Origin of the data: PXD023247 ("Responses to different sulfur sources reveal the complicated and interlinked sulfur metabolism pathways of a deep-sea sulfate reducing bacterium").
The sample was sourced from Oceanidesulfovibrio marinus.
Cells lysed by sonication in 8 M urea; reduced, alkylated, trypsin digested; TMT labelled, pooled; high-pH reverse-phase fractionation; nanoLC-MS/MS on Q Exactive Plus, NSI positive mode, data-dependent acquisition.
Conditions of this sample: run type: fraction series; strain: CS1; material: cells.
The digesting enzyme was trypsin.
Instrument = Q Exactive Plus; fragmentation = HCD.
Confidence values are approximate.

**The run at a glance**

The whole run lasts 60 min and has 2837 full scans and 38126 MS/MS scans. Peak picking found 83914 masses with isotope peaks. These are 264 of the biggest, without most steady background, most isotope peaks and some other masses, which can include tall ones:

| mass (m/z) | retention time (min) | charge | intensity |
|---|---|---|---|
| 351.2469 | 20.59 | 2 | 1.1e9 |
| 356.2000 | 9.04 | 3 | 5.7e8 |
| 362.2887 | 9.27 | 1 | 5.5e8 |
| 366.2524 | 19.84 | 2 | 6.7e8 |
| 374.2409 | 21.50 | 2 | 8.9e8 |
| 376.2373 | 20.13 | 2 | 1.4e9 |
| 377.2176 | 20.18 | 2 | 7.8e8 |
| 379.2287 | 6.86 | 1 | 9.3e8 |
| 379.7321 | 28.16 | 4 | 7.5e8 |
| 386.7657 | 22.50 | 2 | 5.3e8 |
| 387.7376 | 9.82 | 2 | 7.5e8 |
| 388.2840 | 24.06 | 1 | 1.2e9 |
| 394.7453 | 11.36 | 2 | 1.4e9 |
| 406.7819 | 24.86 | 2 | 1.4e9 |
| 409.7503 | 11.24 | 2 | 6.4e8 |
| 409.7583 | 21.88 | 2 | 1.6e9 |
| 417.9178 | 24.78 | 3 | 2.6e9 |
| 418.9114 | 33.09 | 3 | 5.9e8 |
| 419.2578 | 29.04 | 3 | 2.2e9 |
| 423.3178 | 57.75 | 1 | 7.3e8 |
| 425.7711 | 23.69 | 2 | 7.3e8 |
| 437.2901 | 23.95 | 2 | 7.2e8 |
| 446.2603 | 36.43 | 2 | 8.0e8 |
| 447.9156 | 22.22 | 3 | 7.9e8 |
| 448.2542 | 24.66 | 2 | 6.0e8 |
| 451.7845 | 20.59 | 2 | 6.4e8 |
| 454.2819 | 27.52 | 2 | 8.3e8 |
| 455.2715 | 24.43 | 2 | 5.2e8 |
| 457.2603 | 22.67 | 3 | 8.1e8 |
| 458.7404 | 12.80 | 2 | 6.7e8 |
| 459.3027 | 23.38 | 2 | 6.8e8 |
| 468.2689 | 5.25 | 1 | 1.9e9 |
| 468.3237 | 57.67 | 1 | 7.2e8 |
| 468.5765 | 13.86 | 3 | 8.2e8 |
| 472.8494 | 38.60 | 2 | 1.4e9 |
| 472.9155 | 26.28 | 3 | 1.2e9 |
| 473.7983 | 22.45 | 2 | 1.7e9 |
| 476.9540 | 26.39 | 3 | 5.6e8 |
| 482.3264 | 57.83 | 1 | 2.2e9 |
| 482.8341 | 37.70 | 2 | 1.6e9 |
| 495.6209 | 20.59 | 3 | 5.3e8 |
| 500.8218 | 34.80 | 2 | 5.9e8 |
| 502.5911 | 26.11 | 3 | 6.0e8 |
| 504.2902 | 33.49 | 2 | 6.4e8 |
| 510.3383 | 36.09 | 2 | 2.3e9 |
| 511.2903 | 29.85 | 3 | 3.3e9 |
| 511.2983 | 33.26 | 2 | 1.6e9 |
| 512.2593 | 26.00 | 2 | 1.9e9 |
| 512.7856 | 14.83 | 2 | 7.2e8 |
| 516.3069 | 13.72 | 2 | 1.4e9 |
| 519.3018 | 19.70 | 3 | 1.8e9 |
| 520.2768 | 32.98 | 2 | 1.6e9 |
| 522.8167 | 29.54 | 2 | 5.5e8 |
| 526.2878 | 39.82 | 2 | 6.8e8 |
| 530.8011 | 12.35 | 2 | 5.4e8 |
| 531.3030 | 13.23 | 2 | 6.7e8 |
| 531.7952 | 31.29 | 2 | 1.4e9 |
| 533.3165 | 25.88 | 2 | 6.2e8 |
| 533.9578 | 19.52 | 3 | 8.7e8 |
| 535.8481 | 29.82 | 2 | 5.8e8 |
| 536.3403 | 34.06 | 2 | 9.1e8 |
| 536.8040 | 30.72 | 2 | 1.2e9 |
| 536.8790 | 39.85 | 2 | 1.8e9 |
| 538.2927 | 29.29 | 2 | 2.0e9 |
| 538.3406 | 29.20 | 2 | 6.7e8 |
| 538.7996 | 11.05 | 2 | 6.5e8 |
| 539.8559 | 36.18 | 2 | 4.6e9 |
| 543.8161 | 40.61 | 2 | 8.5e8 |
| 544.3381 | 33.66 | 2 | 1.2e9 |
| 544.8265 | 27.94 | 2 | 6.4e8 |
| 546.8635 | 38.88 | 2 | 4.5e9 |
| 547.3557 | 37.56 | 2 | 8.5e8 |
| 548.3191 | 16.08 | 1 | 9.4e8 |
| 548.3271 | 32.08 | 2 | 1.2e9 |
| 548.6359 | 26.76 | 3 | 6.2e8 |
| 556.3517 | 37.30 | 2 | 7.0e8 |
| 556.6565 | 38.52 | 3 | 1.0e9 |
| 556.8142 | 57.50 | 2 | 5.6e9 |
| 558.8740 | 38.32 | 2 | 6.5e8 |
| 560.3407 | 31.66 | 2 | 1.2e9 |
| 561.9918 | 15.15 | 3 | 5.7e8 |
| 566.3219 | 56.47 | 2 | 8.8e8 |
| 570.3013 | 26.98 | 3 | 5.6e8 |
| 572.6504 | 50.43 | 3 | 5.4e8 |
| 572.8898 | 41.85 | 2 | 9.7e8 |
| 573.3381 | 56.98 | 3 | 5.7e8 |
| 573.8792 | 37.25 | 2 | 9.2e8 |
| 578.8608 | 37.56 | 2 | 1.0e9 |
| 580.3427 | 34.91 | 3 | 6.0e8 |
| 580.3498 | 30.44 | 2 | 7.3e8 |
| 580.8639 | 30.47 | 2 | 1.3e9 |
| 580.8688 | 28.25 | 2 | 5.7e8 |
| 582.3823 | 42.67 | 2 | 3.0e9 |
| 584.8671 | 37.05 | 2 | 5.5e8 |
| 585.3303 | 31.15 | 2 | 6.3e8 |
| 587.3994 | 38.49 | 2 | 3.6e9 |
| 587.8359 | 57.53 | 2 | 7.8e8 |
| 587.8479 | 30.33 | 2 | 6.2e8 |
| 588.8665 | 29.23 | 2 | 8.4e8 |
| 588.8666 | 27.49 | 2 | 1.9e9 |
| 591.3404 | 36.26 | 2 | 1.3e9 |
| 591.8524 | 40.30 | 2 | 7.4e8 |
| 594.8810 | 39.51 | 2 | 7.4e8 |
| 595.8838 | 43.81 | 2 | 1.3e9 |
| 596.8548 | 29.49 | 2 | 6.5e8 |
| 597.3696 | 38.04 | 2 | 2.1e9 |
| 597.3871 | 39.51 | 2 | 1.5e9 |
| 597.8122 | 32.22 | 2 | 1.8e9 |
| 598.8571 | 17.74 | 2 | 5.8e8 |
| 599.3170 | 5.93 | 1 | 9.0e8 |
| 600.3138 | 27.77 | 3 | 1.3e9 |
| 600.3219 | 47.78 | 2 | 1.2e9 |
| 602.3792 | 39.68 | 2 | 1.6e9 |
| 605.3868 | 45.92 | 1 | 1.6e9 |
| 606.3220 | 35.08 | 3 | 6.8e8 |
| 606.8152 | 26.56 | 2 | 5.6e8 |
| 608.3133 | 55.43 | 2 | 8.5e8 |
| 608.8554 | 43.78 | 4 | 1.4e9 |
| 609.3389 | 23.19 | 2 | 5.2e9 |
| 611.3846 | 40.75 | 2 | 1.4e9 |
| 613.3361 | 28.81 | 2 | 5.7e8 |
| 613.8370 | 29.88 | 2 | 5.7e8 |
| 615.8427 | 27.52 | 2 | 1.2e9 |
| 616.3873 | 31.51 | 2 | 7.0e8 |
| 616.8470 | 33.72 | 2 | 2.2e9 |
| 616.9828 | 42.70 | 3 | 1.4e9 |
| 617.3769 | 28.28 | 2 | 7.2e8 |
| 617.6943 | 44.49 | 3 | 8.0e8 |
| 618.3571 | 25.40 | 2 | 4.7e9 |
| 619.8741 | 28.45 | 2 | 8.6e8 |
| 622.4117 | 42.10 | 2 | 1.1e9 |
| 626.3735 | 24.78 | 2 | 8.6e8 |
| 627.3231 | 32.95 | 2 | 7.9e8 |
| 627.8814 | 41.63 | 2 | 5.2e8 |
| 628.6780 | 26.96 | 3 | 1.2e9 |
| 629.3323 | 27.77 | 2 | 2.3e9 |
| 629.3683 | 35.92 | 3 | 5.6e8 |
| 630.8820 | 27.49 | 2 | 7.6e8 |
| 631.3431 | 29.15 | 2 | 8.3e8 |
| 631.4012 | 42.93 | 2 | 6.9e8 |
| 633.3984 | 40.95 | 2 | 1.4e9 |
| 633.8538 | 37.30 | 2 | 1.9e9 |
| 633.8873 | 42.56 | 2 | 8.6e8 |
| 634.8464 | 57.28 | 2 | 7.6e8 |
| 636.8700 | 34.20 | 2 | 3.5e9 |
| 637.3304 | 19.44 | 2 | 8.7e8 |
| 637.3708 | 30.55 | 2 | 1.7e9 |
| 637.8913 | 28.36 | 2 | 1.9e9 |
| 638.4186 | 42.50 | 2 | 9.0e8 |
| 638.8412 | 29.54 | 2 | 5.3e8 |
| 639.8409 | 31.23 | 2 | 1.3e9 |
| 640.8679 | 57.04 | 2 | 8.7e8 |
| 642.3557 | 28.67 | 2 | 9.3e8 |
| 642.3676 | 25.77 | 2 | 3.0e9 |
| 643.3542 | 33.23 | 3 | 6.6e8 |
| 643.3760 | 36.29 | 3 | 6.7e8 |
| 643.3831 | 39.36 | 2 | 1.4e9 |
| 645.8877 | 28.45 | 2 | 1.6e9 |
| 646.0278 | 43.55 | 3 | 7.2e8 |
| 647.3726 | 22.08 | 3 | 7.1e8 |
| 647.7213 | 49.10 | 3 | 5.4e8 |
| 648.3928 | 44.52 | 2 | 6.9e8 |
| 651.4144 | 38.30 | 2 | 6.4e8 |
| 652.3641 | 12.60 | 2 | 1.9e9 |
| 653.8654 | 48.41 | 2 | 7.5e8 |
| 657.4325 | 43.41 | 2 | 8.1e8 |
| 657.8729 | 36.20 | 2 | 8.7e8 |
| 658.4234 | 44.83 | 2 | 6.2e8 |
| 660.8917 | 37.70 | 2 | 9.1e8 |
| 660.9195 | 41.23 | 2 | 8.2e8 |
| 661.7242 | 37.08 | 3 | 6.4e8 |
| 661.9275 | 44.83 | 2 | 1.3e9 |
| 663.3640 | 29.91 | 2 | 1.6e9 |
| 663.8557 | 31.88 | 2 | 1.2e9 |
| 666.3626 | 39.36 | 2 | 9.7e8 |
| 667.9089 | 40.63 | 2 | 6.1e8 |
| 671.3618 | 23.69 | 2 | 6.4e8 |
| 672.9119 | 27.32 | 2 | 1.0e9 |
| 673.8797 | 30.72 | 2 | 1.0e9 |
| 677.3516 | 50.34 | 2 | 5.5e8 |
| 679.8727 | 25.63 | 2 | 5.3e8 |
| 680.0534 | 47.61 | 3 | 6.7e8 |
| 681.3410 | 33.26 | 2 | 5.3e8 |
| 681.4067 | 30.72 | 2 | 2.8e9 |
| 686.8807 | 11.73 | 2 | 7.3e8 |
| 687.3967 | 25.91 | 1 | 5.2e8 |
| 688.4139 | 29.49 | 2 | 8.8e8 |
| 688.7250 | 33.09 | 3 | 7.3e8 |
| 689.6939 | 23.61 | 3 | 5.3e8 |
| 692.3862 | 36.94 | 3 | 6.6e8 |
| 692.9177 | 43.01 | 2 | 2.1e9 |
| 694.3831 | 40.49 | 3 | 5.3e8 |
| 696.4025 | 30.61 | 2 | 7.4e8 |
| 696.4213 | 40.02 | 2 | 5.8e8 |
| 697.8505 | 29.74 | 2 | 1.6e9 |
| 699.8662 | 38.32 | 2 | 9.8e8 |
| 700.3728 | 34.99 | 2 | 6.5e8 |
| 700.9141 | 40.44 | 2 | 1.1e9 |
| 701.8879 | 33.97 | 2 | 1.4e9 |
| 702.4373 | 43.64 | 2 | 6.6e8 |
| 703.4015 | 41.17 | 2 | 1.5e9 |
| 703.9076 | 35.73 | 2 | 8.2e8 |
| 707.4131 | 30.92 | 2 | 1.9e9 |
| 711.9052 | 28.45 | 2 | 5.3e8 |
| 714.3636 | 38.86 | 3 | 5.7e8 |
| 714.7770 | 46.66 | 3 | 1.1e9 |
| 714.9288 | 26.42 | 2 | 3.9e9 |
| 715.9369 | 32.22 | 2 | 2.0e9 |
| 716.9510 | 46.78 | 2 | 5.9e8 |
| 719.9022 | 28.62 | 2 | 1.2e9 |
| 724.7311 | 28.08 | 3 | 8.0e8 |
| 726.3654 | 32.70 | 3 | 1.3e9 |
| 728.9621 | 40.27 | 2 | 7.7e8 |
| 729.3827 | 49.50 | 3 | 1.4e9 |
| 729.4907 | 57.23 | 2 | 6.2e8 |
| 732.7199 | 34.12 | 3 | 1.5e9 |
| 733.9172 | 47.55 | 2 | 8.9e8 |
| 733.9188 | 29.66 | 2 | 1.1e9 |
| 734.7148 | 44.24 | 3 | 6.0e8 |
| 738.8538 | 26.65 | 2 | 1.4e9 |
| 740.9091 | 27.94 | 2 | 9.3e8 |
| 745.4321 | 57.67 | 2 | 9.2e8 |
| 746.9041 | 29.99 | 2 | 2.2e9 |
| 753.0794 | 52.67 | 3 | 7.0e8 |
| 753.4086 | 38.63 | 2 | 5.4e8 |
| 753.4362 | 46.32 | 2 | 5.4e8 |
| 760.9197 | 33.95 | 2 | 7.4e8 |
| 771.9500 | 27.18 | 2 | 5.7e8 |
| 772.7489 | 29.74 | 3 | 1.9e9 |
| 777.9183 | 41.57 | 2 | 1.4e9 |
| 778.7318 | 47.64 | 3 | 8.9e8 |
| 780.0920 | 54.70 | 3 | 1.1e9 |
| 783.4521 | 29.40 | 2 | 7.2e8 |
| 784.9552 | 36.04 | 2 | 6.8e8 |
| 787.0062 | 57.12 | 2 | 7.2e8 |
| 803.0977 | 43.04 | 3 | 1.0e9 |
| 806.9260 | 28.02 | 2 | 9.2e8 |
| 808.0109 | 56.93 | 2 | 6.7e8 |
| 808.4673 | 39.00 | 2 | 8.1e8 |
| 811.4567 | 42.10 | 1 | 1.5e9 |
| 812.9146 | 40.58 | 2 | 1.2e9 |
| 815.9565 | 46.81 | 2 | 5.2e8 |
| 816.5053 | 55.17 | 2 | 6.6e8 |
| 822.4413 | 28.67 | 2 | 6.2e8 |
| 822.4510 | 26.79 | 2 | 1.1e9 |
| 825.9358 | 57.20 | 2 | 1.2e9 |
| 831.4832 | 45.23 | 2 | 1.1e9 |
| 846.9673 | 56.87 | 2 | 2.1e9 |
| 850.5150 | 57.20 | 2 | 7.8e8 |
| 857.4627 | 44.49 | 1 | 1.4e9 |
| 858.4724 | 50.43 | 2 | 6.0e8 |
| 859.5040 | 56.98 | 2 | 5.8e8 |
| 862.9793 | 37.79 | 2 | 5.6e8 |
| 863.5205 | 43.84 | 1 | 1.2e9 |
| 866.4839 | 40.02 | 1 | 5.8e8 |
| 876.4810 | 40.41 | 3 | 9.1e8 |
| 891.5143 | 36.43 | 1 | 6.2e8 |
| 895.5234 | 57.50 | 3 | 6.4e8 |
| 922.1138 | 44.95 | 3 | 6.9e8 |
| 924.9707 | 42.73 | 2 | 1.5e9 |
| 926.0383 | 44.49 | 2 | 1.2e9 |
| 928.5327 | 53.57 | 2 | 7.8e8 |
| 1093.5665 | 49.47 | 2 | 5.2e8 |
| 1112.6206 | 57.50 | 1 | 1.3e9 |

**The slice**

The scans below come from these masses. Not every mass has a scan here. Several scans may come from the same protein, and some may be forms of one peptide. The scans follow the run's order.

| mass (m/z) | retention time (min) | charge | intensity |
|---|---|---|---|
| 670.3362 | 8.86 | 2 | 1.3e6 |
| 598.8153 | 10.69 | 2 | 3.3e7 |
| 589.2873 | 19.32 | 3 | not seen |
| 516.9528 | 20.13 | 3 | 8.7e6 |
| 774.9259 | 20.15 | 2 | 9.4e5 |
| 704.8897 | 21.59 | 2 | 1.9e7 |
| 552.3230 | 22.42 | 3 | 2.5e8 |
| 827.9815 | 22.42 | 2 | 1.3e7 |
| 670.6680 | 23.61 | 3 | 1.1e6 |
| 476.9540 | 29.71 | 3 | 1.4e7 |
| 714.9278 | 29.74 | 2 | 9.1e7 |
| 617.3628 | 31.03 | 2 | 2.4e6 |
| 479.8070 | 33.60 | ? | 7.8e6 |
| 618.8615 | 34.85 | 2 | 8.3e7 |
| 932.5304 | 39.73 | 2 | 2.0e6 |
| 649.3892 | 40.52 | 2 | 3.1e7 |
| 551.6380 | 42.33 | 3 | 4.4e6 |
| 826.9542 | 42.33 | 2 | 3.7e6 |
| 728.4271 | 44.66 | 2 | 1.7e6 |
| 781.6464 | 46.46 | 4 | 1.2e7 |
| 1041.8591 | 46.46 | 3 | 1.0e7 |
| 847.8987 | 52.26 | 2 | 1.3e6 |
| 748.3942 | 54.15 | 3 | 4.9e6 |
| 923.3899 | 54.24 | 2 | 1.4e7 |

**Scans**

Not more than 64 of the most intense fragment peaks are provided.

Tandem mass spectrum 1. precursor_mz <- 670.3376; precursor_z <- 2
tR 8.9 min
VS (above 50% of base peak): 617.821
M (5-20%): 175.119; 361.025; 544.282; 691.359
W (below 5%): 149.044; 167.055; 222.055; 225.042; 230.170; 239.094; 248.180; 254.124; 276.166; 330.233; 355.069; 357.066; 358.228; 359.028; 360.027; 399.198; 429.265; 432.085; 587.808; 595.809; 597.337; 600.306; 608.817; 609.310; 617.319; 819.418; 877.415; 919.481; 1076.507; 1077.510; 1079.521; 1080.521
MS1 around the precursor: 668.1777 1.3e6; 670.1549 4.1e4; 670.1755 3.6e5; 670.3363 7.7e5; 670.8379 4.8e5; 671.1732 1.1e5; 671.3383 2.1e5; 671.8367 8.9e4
Peptide call: unassigned

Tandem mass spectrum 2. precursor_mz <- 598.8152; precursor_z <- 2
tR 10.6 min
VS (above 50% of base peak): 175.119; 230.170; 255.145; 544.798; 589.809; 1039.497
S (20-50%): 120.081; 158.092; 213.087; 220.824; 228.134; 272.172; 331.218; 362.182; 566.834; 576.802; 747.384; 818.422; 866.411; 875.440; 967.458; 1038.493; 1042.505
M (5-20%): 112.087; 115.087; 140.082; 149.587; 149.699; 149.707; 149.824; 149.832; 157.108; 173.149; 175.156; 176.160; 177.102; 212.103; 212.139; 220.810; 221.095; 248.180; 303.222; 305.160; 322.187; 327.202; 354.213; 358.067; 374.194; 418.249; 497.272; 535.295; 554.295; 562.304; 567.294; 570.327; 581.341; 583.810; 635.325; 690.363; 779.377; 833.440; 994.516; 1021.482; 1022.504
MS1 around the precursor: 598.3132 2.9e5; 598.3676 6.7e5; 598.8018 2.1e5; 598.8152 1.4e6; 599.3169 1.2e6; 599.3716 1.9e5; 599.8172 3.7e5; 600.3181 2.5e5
Peptide call: (tmt)-TSGSQGAGFR (near certain)
From: Na(+)/H(+) antiporter subunit D (E8L03_01100, A0ABX6NBI7)
Marked peaks:
* 112.087 = imm(R-NH3)
* 120.081 = imm(F)
* 157.108 = y1-H2O
* 158.092 = y1-NH3
* 175.119 = y1
* 230.170 = tag ion
* 303.222 = a1
* 305.160 = y2-NH3
* 322.187 = y2
* 331.218 = b1
* 362.182 = y3-NH3
* 418.249 = b2
* 562.304 = b4
* 589.809 = prec-H2O 2+
* 635.325 = y6
* 690.363 = b5
* 747.384 = b6
* 779.377 = y8
* 818.422 = b7
* 866.411 = y9
* 875.440 = b8
* 994.516 = a9
* 1022.504 = b9

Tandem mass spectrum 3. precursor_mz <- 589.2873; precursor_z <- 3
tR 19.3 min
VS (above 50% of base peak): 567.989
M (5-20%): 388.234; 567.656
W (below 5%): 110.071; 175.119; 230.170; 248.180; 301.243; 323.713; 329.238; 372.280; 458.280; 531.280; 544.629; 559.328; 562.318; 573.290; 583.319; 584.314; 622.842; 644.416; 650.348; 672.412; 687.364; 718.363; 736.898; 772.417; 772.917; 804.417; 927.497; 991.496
Peptide call: (tmt)-DLMEHC(cam)TGC(cam)GK(tmt) (very likely)
From: FAD-binding oxidoreductase (E8L03_19270, A0ABX6NJS6)
Marked peaks:
* 110.071 = imm(H)
* 230.170 = tag ion
* 458.280 = b2
* 650.348 = y4
* 718.363 = b4

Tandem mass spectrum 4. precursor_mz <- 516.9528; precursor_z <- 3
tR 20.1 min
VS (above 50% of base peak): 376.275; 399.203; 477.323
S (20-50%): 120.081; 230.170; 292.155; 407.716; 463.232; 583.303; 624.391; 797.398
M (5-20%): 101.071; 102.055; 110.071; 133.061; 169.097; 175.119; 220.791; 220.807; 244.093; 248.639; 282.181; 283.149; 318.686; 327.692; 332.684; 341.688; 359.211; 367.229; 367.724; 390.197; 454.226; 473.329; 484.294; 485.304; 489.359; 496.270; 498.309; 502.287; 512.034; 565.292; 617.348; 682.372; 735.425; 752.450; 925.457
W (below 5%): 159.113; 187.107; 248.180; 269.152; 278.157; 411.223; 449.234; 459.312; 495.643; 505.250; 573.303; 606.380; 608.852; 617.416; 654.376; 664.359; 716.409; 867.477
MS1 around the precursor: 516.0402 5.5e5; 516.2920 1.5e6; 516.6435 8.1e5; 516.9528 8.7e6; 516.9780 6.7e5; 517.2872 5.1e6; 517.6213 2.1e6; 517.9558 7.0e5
Peptide call: (tmt)-HESVDQFTK(tmt) (near certain)
From: GatB/YqeY domain-containing protein (E8L03_04380, A0ABX6NC84)
Marked peaks:
* 101.071 = imm(Q)
* 102.055 = imm(E)
* 110.071 = imm(H)
* 120.081 = imm(F)
* 159.113 = int SV-CO
* 169.097 = int SV-H2O
* 187.107 = int SV
* 230.170 = tag ion
* 244.093 = int DQ
* 248.639 = b2 2+
* 283.149 = b3-H2O 2+
* 292.155 = b3 2+
* 332.684 = b4-H2O 2+
* 341.688 = b4 2+
* 367.229 = b1
* 367.724 = y4-H2O 2+
* 376.275 = y1
* 390.197 = b5-H2O 2+
* 399.203 = b5 2+
* 454.226 = b6-H2O 2+
* 459.312 = y2-H2O
* 463.232 = b6 2+
* 477.323 = y2
* 496.270 = b2
* 565.292 = b3-H2O
* 583.303 = b3
* 606.380 = y3-H2O
* 624.391 = y3
* 654.376 = a4
* 664.359 = b4-H2O
* 682.372 = b4
* 735.425 = y4-NH3
* 752.450 = y4
* 797.398 = b5
* 867.477 = y5
* 925.457 = b6

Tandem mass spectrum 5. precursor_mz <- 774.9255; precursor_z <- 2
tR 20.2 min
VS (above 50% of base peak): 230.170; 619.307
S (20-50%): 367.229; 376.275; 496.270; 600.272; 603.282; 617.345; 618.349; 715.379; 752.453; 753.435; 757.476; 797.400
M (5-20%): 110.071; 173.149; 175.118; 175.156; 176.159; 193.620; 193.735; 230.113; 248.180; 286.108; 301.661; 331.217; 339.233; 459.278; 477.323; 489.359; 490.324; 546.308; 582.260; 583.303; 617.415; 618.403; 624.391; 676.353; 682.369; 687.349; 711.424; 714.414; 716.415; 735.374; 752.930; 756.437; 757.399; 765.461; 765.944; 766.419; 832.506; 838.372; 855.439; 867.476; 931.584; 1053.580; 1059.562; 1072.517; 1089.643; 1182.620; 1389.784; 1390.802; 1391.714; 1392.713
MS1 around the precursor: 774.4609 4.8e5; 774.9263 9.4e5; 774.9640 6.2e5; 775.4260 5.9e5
Same neutral mass as scan 4, at another charge and at about the same time. Recurring here: that scan's b3, b4, b5, y1, y2, y3, y4 and y5.
Peptide call: (tmt)-HESVDQFTK(tmt) (near certain)
From: GatB/YqeY domain-containing protein (E8L03_04380, A0ABX6NC84)
Marked peaks:
* 110.071 = imm(H)
* 230.170 = tag ion
* 339.233 = a1
* 367.229 = b1
* 376.275 = y1
* 477.323 = y2
* 496.270 = b2
* 583.303 = b3
* 624.391 = y3
* 682.369 = b4
* 752.453 = y4
* 797.400 = b5
* 867.476 = y5
* 1053.580 = y7
* 1072.517 = b7
* 1182.620 = y8

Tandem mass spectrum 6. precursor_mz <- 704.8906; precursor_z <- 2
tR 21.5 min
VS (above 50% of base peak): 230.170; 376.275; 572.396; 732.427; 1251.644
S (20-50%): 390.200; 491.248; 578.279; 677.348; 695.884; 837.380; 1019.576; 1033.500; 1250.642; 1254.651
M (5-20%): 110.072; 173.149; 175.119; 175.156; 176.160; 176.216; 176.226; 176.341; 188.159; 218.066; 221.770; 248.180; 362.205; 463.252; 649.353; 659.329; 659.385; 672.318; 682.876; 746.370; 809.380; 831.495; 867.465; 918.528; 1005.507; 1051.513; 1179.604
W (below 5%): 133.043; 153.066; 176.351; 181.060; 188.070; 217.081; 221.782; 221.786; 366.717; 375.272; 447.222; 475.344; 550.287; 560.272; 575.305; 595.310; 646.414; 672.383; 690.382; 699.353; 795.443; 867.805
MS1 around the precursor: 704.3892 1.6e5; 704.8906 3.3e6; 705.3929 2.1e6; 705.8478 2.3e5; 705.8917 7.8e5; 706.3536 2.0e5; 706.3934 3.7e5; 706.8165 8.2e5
Peptide call: (tmt)-C(cam)TSVC(cam)PVK(tmt) (near certain)
From: FAD-binding oxidoreductase (E8L03_19270, A0ABX6NJS6)
Marked peaks:
* 133.043 = imm(C(cam))
* 230.170 = tag ion
* 362.205 = a1
* 366.717 = y4 2+
* 376.275 = y1
* 390.200 = b1
* 463.252 = a2
* 475.344 = y2
* 491.248 = b2
* 550.287 = a3
* 560.272 = b3-H2O
* 572.396 = y3
* 578.279 = b3
* 649.353 = a4
* 677.348 = b4
* 695.884 = prec-H2O 2+
* 732.427 = y4
* 809.380 = a5
* 831.495 = y5
* 837.380 = b5
* 918.528 = y6
* 1005.507 = a7
* 1019.576 = y7
* 1033.500 = b7

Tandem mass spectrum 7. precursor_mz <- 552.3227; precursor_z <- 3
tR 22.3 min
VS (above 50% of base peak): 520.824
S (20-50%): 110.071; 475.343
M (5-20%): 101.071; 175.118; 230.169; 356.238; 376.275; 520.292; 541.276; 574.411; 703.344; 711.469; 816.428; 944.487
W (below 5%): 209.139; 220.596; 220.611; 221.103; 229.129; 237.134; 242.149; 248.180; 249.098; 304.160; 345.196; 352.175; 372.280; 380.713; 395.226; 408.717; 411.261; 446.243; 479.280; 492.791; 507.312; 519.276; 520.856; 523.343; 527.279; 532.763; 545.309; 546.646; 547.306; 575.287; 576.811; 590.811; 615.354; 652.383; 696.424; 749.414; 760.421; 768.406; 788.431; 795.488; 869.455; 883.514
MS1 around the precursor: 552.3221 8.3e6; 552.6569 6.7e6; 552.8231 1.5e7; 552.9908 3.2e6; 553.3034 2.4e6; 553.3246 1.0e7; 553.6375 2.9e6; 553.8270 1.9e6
Peptide call: (tmt)-DTEQIQHVVK(tmt) (near certain)
From: FAD-binding oxidoreductase (E8L03_19270, A0ABX6NJS6)
Marked peaks:
* 101.071 = imm(Q)
* 110.071 = imm(H)
* 209.139 = int HV-CO
* 230.169 = tag ion
* 237.134 = int HV
* 242.149 = int QI
* 345.196 = b1
* 356.238 = y4 2+
* 376.275 = y1
* 446.243 = b2
* 475.343 = y2
* 532.763 = b7-NH3 2+
* 541.276 = b7 2+
* 546.646 = prec-NH3 3+
* 574.411 = y3
* 575.287 = b3
* 590.811 = b8 2+
* 703.344 = b4
* 711.469 = y4
* 788.431 = a5
* 816.428 = b5
* 944.487 = b6

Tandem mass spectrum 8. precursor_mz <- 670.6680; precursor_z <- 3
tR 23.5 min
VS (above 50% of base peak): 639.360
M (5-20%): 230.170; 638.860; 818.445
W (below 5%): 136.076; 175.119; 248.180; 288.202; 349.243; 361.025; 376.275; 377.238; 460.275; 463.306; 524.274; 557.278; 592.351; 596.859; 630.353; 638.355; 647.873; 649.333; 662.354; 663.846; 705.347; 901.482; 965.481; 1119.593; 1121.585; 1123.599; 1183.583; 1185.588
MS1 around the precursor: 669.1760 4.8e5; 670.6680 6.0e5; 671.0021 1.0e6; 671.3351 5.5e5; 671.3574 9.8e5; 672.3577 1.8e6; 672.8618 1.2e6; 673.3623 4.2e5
Peptide call: (tmt)-DM(ox)GGVMQEVM(ox)ASHK(tmt) (toss-up)
From: GatB/YqeY domain-containing protein (E8L03_04380, A0ABX6NC84), if the peptide is right
Marked peaks:
* 230.170 = tag ion
* 376.275 = y1
* 649.333 = prec-CH4SO 3+
* 705.347 = b5
* 818.445 = y5

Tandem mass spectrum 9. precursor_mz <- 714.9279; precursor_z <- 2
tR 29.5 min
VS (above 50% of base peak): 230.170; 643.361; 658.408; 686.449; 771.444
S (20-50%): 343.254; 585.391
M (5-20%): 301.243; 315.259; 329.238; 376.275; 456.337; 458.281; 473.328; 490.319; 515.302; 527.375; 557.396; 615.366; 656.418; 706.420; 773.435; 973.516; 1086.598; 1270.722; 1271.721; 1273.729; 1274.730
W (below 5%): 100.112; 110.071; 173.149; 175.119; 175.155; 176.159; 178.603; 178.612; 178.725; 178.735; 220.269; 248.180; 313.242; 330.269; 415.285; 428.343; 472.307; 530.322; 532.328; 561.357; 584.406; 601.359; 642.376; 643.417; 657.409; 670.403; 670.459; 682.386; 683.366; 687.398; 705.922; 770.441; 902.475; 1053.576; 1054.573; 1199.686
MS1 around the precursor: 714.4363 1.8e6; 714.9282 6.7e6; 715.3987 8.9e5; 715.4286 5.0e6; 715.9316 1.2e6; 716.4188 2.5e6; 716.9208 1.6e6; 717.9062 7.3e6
Peptide call: (tmt)-IIAEDPANK(tmt) (near certain)
From: biotin carboxylase (DQK91_13285, A0A6P1ZGI6)
Marked peaks:
* 230.170 = tag ion
* 315.259 = a1
* 343.254 = b1
* 376.275 = y1
* 428.343 = a2
* 456.337 = b2
* 472.307 = y2-H2O
* 490.319 = y2
* 527.375 = b3
* 561.357 = y3
* 656.418 = b4
* 658.408 = y4
* 705.922 = prec-H2O 2+
* 706.420 = prec-H2O 2+ isotope
* 771.444 = b5
* 773.435 = y5
* 902.475 = y6
* 973.516 = y7
* 1053.576 = b8
* 1054.573 = b8 isotope
* 1086.598 = y8

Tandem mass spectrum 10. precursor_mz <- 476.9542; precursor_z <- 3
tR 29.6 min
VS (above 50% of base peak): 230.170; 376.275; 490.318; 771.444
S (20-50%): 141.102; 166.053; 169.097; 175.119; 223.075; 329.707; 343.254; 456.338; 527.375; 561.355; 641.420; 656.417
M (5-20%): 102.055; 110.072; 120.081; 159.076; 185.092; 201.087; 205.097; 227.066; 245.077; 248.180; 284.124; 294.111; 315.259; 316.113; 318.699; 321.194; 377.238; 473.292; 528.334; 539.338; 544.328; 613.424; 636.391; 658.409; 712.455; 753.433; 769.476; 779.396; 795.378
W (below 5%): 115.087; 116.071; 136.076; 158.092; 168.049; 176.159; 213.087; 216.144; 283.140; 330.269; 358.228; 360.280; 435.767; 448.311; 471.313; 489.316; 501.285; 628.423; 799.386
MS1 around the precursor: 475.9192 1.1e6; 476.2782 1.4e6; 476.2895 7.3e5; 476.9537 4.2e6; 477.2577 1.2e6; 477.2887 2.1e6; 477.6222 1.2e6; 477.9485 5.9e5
Same neutral mass as scan 9, in a different charge state and at about the same time. Shared peaks include that scan's b2, b3, b4, b5, y1, y2, y3 and y4.
Peptide call: (tmt)-IIAEDPANK(tmt) (near certain)
From: biotin carboxylase (DQK91_13285, A0A6P1ZGI6)
Marked peaks:
* 102.055 = imm(E)
* 141.102 = int PA-CO
* 169.097 = int PA
* 185.092 = int DP-CO
* 201.087 = int AE
* 213.087 = int DP
* 227.066 = int ED-H2O
* 230.170 = tag ion
* 245.077 = int ED
* 283.140 = int PAN
* 284.124 = int DPA
* 315.259 = a1
* 316.113 = int AED
* 321.194 = y4-NH3 2+
* 329.707 = y4 2+
* 343.254 = b1
* 376.275 = y1
* 456.338 = b2
* 473.292 = y2-NH3
* 490.318 = y2
* 527.375 = b3
* 544.328 = y3-NH3
* 561.355 = y3
* 628.423 = a4
* 656.417 = b4
* 658.409 = y4
* 753.433 = b5-H2O
* 771.444 = b5

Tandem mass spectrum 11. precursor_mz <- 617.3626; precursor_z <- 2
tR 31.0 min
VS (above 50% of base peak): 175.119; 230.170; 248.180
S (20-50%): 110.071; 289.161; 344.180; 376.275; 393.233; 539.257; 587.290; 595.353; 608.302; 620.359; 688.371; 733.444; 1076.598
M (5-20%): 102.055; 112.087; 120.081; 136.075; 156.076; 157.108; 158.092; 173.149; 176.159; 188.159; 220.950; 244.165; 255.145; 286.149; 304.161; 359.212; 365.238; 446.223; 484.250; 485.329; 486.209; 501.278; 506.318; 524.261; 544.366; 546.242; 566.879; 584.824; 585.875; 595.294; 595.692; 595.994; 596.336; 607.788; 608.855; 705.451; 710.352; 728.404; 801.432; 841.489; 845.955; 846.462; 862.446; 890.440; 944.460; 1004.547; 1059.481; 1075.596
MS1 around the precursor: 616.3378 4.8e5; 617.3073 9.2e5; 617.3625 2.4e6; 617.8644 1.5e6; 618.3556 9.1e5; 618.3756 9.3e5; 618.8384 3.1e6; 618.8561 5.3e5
Peptide call: (tmt)-YLNIPTQR (near certain)
From: Phosphoesterase (DQK91_03135, A0A6P1ZMM7)
Marked peaks:
* 112.087 = imm(R-NH3)
* 136.075 = imm(Y)
* 157.108 = y1-H2O
* 158.092 = y1-NH3
* 175.119 = y1
* 230.170 = tag ion
* 286.149 = y2-NH3
* 365.238 = a1
* 393.233 = b1
* 484.250 = y4-NH3
* 501.278 = y4
* 506.318 = b2
* 620.359 = b3
* 705.451 = a4
* 728.404 = y6
* 733.444 = b4
* 841.489 = y7

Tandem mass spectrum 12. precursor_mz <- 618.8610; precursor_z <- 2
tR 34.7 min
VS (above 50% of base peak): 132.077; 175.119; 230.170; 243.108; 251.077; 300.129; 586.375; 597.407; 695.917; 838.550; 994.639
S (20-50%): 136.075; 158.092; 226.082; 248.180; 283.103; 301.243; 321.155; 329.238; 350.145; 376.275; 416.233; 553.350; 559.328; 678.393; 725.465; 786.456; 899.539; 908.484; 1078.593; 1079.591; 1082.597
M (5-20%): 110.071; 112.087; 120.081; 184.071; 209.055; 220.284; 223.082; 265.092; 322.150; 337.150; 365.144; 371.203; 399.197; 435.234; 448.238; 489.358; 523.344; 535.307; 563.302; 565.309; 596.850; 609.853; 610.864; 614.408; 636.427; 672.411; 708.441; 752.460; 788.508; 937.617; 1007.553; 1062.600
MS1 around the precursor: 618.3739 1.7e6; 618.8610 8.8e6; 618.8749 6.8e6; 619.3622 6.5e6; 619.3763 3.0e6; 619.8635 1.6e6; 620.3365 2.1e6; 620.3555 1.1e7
Peptide call: (tmt)-VTELGGLYR (near certain)
From: Na(+)/H(+) antiporter subunit D (E8L03_01100, A0ABX6NBI7)
Marked peaks:
* 112.087 = imm(R-NH3)
* 136.075 = imm(Y)
* 158.092 = y1-NH3
* 175.119 = y1
* 230.170 = tag ion
* 301.243 = a1
* 321.155 = y2-NH3
* 329.238 = b1
* 559.328 = b3
* 565.309 = y5
* 609.853 = prec-H2O 2+
* 672.411 = b4
* 678.393 = y6
* 786.456 = b6
* 899.539 = b7
* 908.484 = y8
* 1062.600 = b8

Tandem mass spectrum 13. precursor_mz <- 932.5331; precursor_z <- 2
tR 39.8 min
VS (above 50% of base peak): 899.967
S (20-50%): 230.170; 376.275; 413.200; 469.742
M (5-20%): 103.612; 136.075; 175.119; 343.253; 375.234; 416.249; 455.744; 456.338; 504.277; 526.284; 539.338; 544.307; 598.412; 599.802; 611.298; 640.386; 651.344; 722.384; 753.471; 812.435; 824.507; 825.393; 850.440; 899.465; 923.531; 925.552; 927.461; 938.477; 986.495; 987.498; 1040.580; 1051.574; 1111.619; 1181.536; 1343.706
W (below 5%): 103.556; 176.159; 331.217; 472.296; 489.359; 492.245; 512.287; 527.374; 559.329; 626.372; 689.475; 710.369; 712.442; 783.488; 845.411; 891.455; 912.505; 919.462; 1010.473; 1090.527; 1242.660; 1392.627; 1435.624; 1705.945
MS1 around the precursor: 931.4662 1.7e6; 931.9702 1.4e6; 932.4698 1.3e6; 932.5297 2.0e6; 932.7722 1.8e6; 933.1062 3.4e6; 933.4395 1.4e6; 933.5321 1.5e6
Peptide call: (tmt)-LENGSDETVSLIK(tmt) selected as M+1 (likely)
From: YihY family inner membrane protein (E8L03_10415, A0ABX6NHV3), if the peptide is right
Marked peaks:
* 230.170 = tag ion
* 343.253 = b1
* 376.275 = y1
* 472.296 = b2
* 489.359 = y2
* 689.475 = y4
* 845.411 = b6

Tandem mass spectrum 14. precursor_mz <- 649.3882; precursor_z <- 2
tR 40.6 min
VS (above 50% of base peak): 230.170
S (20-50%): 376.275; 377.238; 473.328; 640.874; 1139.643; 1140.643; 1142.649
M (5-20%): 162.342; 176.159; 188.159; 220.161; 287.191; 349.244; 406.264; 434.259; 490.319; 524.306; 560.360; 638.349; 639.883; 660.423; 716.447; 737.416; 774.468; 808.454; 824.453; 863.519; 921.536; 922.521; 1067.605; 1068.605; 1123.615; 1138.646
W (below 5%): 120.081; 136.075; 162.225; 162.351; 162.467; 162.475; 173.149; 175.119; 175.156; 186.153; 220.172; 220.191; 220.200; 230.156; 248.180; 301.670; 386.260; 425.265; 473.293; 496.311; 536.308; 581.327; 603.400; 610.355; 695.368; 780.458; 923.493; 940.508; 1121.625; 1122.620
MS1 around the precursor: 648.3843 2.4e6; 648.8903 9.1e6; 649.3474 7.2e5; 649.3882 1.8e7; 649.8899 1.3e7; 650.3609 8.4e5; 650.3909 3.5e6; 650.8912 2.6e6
Peptide call: (tmt)-FFNGLNK(tmt) (near certain)
From: Na(+)/H(+) antiporter subunit D (E8L03_01100, A0ABX6NBI7)
Marked peaks:
* 120.081 = imm(F)
* 230.170 = tag ion
* 349.244 = a1
* 376.275 = y1
* 377.238 = b1
* 473.293 = y2-NH3
* 490.319 = y2
* 496.311 = a2
* 524.306 = b2
* 603.400 = y3
* 610.355 = a3
* 638.349 = b3
* 640.874 = prec-NH3 2+
* 660.423 = y4
* 695.368 = b4
* 774.468 = y5
* 780.458 = a5
* 808.454 = b5
* 921.536 = y6

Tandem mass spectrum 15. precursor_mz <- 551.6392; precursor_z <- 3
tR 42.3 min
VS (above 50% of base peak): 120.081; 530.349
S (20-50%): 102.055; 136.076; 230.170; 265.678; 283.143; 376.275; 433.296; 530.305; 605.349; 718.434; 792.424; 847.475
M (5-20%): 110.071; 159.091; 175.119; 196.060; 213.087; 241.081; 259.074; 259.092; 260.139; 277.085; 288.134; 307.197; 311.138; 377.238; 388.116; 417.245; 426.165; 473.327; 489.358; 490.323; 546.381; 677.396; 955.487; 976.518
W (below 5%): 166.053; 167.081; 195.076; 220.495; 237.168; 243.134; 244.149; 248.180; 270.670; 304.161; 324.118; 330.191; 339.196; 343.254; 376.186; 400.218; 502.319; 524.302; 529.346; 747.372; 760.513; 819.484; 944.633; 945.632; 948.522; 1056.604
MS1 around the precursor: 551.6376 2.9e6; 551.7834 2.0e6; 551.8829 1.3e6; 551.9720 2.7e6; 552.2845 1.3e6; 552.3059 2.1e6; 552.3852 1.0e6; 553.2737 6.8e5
Peptide call: (tmt)-FIDLEEM(ox)PGK(tmt) (near certain)
From: FAD-binding oxidoreductase (E8L03_19270, A0ABX6NJS6)
Marked peaks:
* 102.055 = imm(E)
* 120.081 = imm(F)
* 230.170 = tag ion
* 241.081 = int EE-H2O
* 243.134 = int LE
* 259.074 = int EM(ox)-H2O
* 259.092 = int EE
* 265.678 = y3 2+
* 277.085 = int EM(ox)
* 307.197 = y4-CH4SO 2+
* 339.196 = y4 2+
* 376.275 = y1
* 377.238 = b1
* 433.296 = y2
* 490.323 = b2
* 530.305 = prec-CH4SO 3+
* 530.349 = y3
* 605.349 = b3
* 718.434 = b4
* 819.484 = a5
* 847.475 = b5
* 948.522 = a6
* 976.518 = b6

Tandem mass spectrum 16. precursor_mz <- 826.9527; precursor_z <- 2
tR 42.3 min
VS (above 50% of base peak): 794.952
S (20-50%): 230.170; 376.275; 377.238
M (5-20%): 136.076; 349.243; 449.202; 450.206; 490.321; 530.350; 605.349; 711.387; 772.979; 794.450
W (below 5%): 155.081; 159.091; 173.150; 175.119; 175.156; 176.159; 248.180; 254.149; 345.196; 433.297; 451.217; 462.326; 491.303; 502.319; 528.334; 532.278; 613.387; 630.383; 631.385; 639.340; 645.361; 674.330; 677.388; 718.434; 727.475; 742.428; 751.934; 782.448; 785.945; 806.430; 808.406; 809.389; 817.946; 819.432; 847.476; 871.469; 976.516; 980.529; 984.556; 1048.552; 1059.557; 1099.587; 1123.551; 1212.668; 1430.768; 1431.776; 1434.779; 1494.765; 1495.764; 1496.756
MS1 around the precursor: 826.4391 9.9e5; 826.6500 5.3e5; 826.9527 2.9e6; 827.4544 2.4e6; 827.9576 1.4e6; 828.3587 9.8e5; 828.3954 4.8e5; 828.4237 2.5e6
Same neutral mass as scan 15, in a different charge state and at about the same time. Recurring here: scan 15's b2, b3, b4, b5, b6, y1, y2 and y3.
Peptide call: (tmt)-FIDLEEM(ox)PGK(tmt) (near certain)
From: FAD-binding oxidoreductase (E8L03_19270, A0ABX6NJS6)
Marked peaks:
* 230.170 = tag ion
* 349.243 = a1
* 376.275 = y1
* 377.238 = b1
* 433.297 = y2
* 462.326 = a2
* 490.321 = b2
* 530.350 = y3
* 605.349 = b3
* 613.387 = y4-CH4SO
* 677.388 = y4
* 718.434 = b4
* 742.428 = y5-CH4SO
* 794.952 = prec-CH4SO 2+
* 806.430 = y5
* 817.946 = prec-H2O 2+
* 847.476 = b5
* 871.469 = y6-CH4SO
* 976.516 = b6
* 984.556 = y7-CH4SO
* 1048.552 = y7
* 1059.557 = b7-CH4SO
* 1099.587 = y8-CH4SO
* 1123.551 = b7
* 1212.668 = y9-CH4SO

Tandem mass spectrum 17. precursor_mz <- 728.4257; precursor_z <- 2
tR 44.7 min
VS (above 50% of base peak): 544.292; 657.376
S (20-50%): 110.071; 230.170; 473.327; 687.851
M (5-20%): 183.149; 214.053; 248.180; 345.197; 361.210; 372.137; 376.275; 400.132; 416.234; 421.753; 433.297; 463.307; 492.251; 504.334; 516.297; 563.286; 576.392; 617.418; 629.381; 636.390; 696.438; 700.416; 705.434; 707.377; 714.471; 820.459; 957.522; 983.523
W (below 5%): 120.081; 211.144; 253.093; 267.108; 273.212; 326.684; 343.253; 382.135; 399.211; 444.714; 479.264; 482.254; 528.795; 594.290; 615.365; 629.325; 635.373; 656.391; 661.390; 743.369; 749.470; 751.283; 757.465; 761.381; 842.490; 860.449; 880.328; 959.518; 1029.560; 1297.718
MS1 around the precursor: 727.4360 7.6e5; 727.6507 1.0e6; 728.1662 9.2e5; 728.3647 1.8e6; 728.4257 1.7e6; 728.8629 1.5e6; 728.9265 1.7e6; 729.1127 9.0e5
Peptide call: (tmt)-GC(cam)FILYPK(tmt) (very likely)
From: FAD-binding oxidoreductase (E8L03_19270, A0ABX6NJS6)
Marked peaks:
* 120.081 = imm(F)
* 230.170 = tag ion
* 376.275 = y1
* 473.327 = y2
* 594.290 = b3
* 636.390 = y3
* 707.377 = b4
* 749.470 = y4
* 820.459 = b5
* 983.523 = b6

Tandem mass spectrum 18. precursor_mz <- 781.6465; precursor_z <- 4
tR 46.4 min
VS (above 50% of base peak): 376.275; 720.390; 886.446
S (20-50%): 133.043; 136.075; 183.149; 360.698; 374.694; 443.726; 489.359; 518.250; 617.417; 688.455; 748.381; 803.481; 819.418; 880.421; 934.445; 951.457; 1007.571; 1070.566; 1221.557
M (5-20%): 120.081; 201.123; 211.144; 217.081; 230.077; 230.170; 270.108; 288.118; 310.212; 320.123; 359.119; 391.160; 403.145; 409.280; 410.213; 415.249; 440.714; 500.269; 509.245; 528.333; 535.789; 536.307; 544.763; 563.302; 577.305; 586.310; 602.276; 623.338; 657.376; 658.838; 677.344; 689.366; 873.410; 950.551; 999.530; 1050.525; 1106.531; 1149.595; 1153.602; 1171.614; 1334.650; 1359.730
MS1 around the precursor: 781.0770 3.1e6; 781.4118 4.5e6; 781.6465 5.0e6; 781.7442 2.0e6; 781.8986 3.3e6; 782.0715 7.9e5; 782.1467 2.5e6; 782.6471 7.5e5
Peptide call: (tmt)-GQLENDLATYADDQPIVVAC(cam)PSC(cam)K(tmt) selected as M+1 (near certain)
From: FAD-binding oxidoreductase (E8L03_19270, A0ABX6NJS6)
Marked peaks:
* 133.043 = imm(C(cam))
* 136.075 = imm(Y)
* 183.149 = int PI-CO
* 211.144 = int PI
* 230.077 = int ND
* 230.170 = tag ion
* 310.212 = int PIV
* 359.119 = int END
* 360.698 = y4 2+
* 376.275 = y1
* 409.280 = int PIVV
* 415.249 = b2
* 440.714 = y5 2+
* 528.333 = b3
* 536.307 = y2
* 623.338 = y3
* 657.376 = b4
* 720.390 = y4
* 880.421 = y5
* 886.446 = b6
* 951.457 = y6
* 999.530 = b7
* 1050.525 = y7
* 1070.566 = b8
* 1149.595 = y8
* 1153.602 = b9-H2O
* 1171.614 = b9
* 1359.730 = y10

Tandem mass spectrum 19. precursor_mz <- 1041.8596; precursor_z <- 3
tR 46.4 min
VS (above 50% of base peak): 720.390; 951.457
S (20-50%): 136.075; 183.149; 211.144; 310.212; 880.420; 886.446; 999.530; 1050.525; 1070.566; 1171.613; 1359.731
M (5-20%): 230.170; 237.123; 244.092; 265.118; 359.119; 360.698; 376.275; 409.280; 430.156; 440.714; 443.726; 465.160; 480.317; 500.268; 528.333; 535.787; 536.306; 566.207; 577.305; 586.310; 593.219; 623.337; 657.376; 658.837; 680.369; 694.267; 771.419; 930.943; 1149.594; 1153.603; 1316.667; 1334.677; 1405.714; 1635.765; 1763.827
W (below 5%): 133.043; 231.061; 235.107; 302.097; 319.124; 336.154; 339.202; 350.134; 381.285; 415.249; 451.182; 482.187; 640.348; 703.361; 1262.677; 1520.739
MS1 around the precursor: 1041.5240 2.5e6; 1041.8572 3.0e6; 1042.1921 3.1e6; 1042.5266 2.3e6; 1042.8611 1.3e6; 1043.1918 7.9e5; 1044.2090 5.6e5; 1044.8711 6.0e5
Peptide call: (tmt)-GQLENDLATYADDQPIVVAC(cam)PSC(cam)K(tmt) selected as M+1 (near certain)
From: FAD-binding oxidoreductase (E8L03_19270, A0ABX6NJS6)
Marked peaks:
* 133.043 = imm(C(cam))
* 136.075 = imm(Y)
* 183.149 = int PI-CO
* 211.144 = int PI
* 230.170 = tag ion
* 231.061 = int DD
* 235.107 = int YA
* 237.123 = int TY-CO
* 244.092 = int EN
* 265.118 = int TY
* 302.097 = int ADD
* 310.212 = int PIV
* 336.154 = int ATY
* 339.202 = int QPI
* 350.134 = int YAD
* 359.119 = int END
* 360.698 = y4 2+
* 376.275 = y1
* 409.280 = int PIVV
* 415.249 = b2
* 430.156 = int ADDQ
* 440.714 = y5 2+
* 451.182 = int TYAD
* 465.160 = int YADD
* 480.317 = int PIVVA
* 528.333 = b3
* 536.306 = y2
* 623.337 = y3
* 640.348 = b4-NH3
* 657.376 = b4
* 680.369 = y10 2+
* 703.361 = y4-NH3
* 720.390 = y4
* 771.419 = b5
* 880.420 = y5
* 886.446 = b6
* 951.457 = y6
* 999.530 = b7
* 1050.525 = y7
* 1070.566 = b8
* 1149.594 = y8
* 1153.603 = b9-H2O
* 1171.613 = b9
* 1262.677 = y9
* 1316.667 = b10-H2O
* 1334.677 = b10
* 1359.731 = y10
* 1405.714 = b11
* 1520.739 = b12
* 1635.765 = b13
* 1763.827 = b14

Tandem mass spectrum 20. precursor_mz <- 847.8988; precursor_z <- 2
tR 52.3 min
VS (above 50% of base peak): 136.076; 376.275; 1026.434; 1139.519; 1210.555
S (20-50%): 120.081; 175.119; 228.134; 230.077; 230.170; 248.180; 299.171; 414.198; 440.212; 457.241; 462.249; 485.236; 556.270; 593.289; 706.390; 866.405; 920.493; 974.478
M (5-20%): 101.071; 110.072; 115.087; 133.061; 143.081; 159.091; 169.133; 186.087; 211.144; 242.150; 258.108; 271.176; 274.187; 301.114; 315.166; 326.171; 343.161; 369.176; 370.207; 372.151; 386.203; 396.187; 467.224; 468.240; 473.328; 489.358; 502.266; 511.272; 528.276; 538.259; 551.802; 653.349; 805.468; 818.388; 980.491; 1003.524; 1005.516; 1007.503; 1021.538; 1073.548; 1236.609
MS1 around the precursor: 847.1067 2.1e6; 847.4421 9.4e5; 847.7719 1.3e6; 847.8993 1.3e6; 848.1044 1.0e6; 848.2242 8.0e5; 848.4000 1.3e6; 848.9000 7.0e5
Peptide call: AADGGLAIC(cam)C(cam)LMGMVR (near certain)
From: Anti-sigma factor antagonist (DQK91_04905, A0A6P1ZNU3)
Marked peaks:
* 115.087 = a2
* 143.081 = b2
* 175.119 = y1
* 228.134 = int GGL
* 230.077 = int DGG
* 242.150 = int GLA
* 258.108 = b3
* 274.187 = y2
* 299.171 = int GGLA
* 301.114 = int ADGG
* 343.161 = int DGGL
* 372.151 = b5
* 457.241 = a6
* 462.249 = y4
* 467.224 = b6-H2O
* 485.236 = b6
* 528.276 = a7
* 538.259 = b7-H2O
* 556.270 = b7
* 593.289 = y5
* 866.405 = y7
* 1026.434 = y8
* 1139.519 = y9
* 1210.555 = y10

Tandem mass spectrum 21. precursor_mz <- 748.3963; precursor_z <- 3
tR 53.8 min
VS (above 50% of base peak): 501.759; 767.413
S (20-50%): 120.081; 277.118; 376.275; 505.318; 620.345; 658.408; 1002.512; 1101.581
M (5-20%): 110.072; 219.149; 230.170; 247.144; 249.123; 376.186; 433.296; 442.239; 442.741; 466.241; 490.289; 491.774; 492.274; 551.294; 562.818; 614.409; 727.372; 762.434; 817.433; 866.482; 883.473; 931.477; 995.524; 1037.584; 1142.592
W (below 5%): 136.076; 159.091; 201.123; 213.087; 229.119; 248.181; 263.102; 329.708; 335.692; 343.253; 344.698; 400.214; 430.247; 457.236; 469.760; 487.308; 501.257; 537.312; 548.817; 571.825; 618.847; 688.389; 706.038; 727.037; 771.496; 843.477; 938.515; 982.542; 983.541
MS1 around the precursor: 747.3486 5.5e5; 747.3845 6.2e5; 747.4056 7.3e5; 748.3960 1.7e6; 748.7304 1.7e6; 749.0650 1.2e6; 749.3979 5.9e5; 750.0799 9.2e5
Peptide call: (tmt)-IM(ox)PTENAVFEVFDEK(tmt) (near certain)
From: FAD-binding oxidoreductase (E8L03_19270, A0ABX6NJS6)
Marked peaks:
* 120.081 = imm(F)
* 201.123 = int EV-CO
* 219.149 = int VF-CO
* 229.119 = int EV
* 230.170 = tag ion
* 247.144 = int VF
* 249.123 = int FE-CO
* 263.102 = int FD
* 277.118 = int FE
* 343.253 = b1
* 376.186 = int VFE
* 376.275 = y1
* 487.308 = y2-H2O
* 490.289 = b2
* 505.318 = y2
* 620.345 = y3
* 688.389 = b4
* 767.413 = y4
* 817.433 = b5
* 866.482 = y5
* 931.477 = b6
* 938.515 = b7-CH4SO
* 995.524 = y6
* 1002.512 = b7
* 1037.584 = b8-CH4SO
* 1101.581 = b8
* 1142.592 = y7

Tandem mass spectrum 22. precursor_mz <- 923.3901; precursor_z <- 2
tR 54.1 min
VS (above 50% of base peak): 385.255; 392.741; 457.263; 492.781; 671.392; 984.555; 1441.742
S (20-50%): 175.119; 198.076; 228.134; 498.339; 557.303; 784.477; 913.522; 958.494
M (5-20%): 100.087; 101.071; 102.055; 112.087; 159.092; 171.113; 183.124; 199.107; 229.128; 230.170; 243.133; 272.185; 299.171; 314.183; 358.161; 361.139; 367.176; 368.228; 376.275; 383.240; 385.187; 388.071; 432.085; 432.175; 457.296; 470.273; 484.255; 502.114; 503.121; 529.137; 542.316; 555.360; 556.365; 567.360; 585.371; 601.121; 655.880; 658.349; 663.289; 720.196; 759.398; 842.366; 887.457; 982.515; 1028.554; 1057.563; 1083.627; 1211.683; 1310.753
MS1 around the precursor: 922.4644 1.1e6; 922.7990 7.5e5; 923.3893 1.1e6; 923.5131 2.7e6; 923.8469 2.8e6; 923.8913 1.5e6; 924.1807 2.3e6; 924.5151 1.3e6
Peptide call: no confident match

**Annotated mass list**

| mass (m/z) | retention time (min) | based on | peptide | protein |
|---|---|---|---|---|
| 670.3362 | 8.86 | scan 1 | not assigned | - |
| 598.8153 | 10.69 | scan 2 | (tmt)-TSGSQGAGFR | Na(+)/H(+) antiporter subunit D (A0ABX6NBI7) |
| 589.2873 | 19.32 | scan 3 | (tmt)-DLMEHC(cam)TGC(cam)GK(tmt) | FAD-binding oxidoreductase (A0ABX6NJS6) |
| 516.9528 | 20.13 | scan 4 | (tmt)-HESVDQFTK(tmt) | GatB/YqeY domain-containing protein (A0ABX6NC84) |
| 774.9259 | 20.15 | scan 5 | (tmt)-HESVDQFTK(tmt) | GatB/YqeY domain-containing protein (A0ABX6NC84) |
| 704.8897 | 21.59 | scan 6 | (tmt)-C(cam)TSVC(cam)PVK(tmt) | FAD-binding oxidoreductase (A0ABX6NJS6) |
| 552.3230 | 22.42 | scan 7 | (tmt)-DTEQIQHVVK(tmt) | FAD-binding oxidoreductase (A0ABX6NJS6) |
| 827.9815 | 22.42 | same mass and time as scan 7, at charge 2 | (tmt)-DTEQIQHVVK(tmt) | FAD-binding oxidoreductase (A0ABX6NJS6) |
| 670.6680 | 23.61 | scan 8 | (tmt)-DM(ox)GGVMQEVM(ox)ASHK(tmt) (uncertain) | GatB/YqeY domain-containing protein (A0ABX6NC84), if the peptide is right |
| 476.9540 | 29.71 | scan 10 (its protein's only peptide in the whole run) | (tmt)-IIAEDPANK(tmt) | biotin carboxylase (A0A6P1ZGI6) (rests on one peptide) |
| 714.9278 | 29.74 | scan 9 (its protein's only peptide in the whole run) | (tmt)-IIAEDPANK(tmt) | biotin carboxylase (A0A6P1ZGI6) (rests on one peptide) |
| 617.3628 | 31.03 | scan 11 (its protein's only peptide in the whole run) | (tmt)-YLNIPTQR | Phosphoesterase (A0A6P1ZMM7) (rests on one peptide) |
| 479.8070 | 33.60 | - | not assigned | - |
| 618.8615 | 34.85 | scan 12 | (tmt)-VTELGGLYR | Na(+)/H(+) antiporter subunit D (A0ABX6NBI7) |
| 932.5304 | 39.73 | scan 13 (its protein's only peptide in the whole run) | (tmt)-LENGSDETVSLIK(tmt) selected as M+1 (uncertain) | YihY family inner membrane protein (A0ABX6NHV3), if the peptide is right (rests on one peptide) |
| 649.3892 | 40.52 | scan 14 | (tmt)-FFNGLNK(tmt) | Na(+)/H(+) antiporter subunit D (A0ABX6NBI7) |
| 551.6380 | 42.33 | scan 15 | (tmt)-FIDLEEM(ox)PGK(tmt) | FAD-binding oxidoreductase (A0ABX6NJS6) |
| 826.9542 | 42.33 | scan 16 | (tmt)-FIDLEEM(ox)PGK(tmt) | FAD-binding oxidoreductase (A0ABX6NJS6) |
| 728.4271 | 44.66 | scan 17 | (tmt)-GC(cam)FILYPK(tmt) | FAD-binding oxidoreductase (A0ABX6NJS6) |
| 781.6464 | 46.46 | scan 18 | (tmt)-GQLENDLATYADDQPIVVAC(cam)PSC(cam)K(tmt) selected as M+1 | FAD-binding oxidoreductase (A0ABX6NJS6) |
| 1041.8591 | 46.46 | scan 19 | (tmt)-GQLENDLATYADDQPIVVAC(cam)PSC(cam)K(tmt) selected as M+1 | FAD-binding oxidoreductase (A0ABX6NJS6) |
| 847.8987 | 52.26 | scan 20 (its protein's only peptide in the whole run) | AADGGLAIC(cam)C(cam)LMGMVR | Anti-sigma factor antagonist (A0A6P1ZNU3) (rests on one peptide) |
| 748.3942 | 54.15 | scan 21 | (tmt)-IM(ox)PTENAVFEVFDEK(tmt) | FAD-binding oxidoreductase (A0ABX6NJS6) |
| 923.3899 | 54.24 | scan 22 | not assigned | - |

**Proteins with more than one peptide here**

- Scans 2, 12 and 14: 3 peptides of Na(+)/H(+) antiporter subunit D (E8L03_01100, A0ABX6NBI7). These scans cover residues 137-146, 322-330 and 504-510 of its 591 residues.
- Scans 3, 6, 7, 15, 16, 17, 18, 19 and 21: 7 peptides of FAD-binding oxidoreductase (E8L03_19270, A0ABX6NJS6). These scans cover residues 146-155, 287-301, 347-354, 785-803, 1126-1149 and 1200-1209 of its 1214 residues.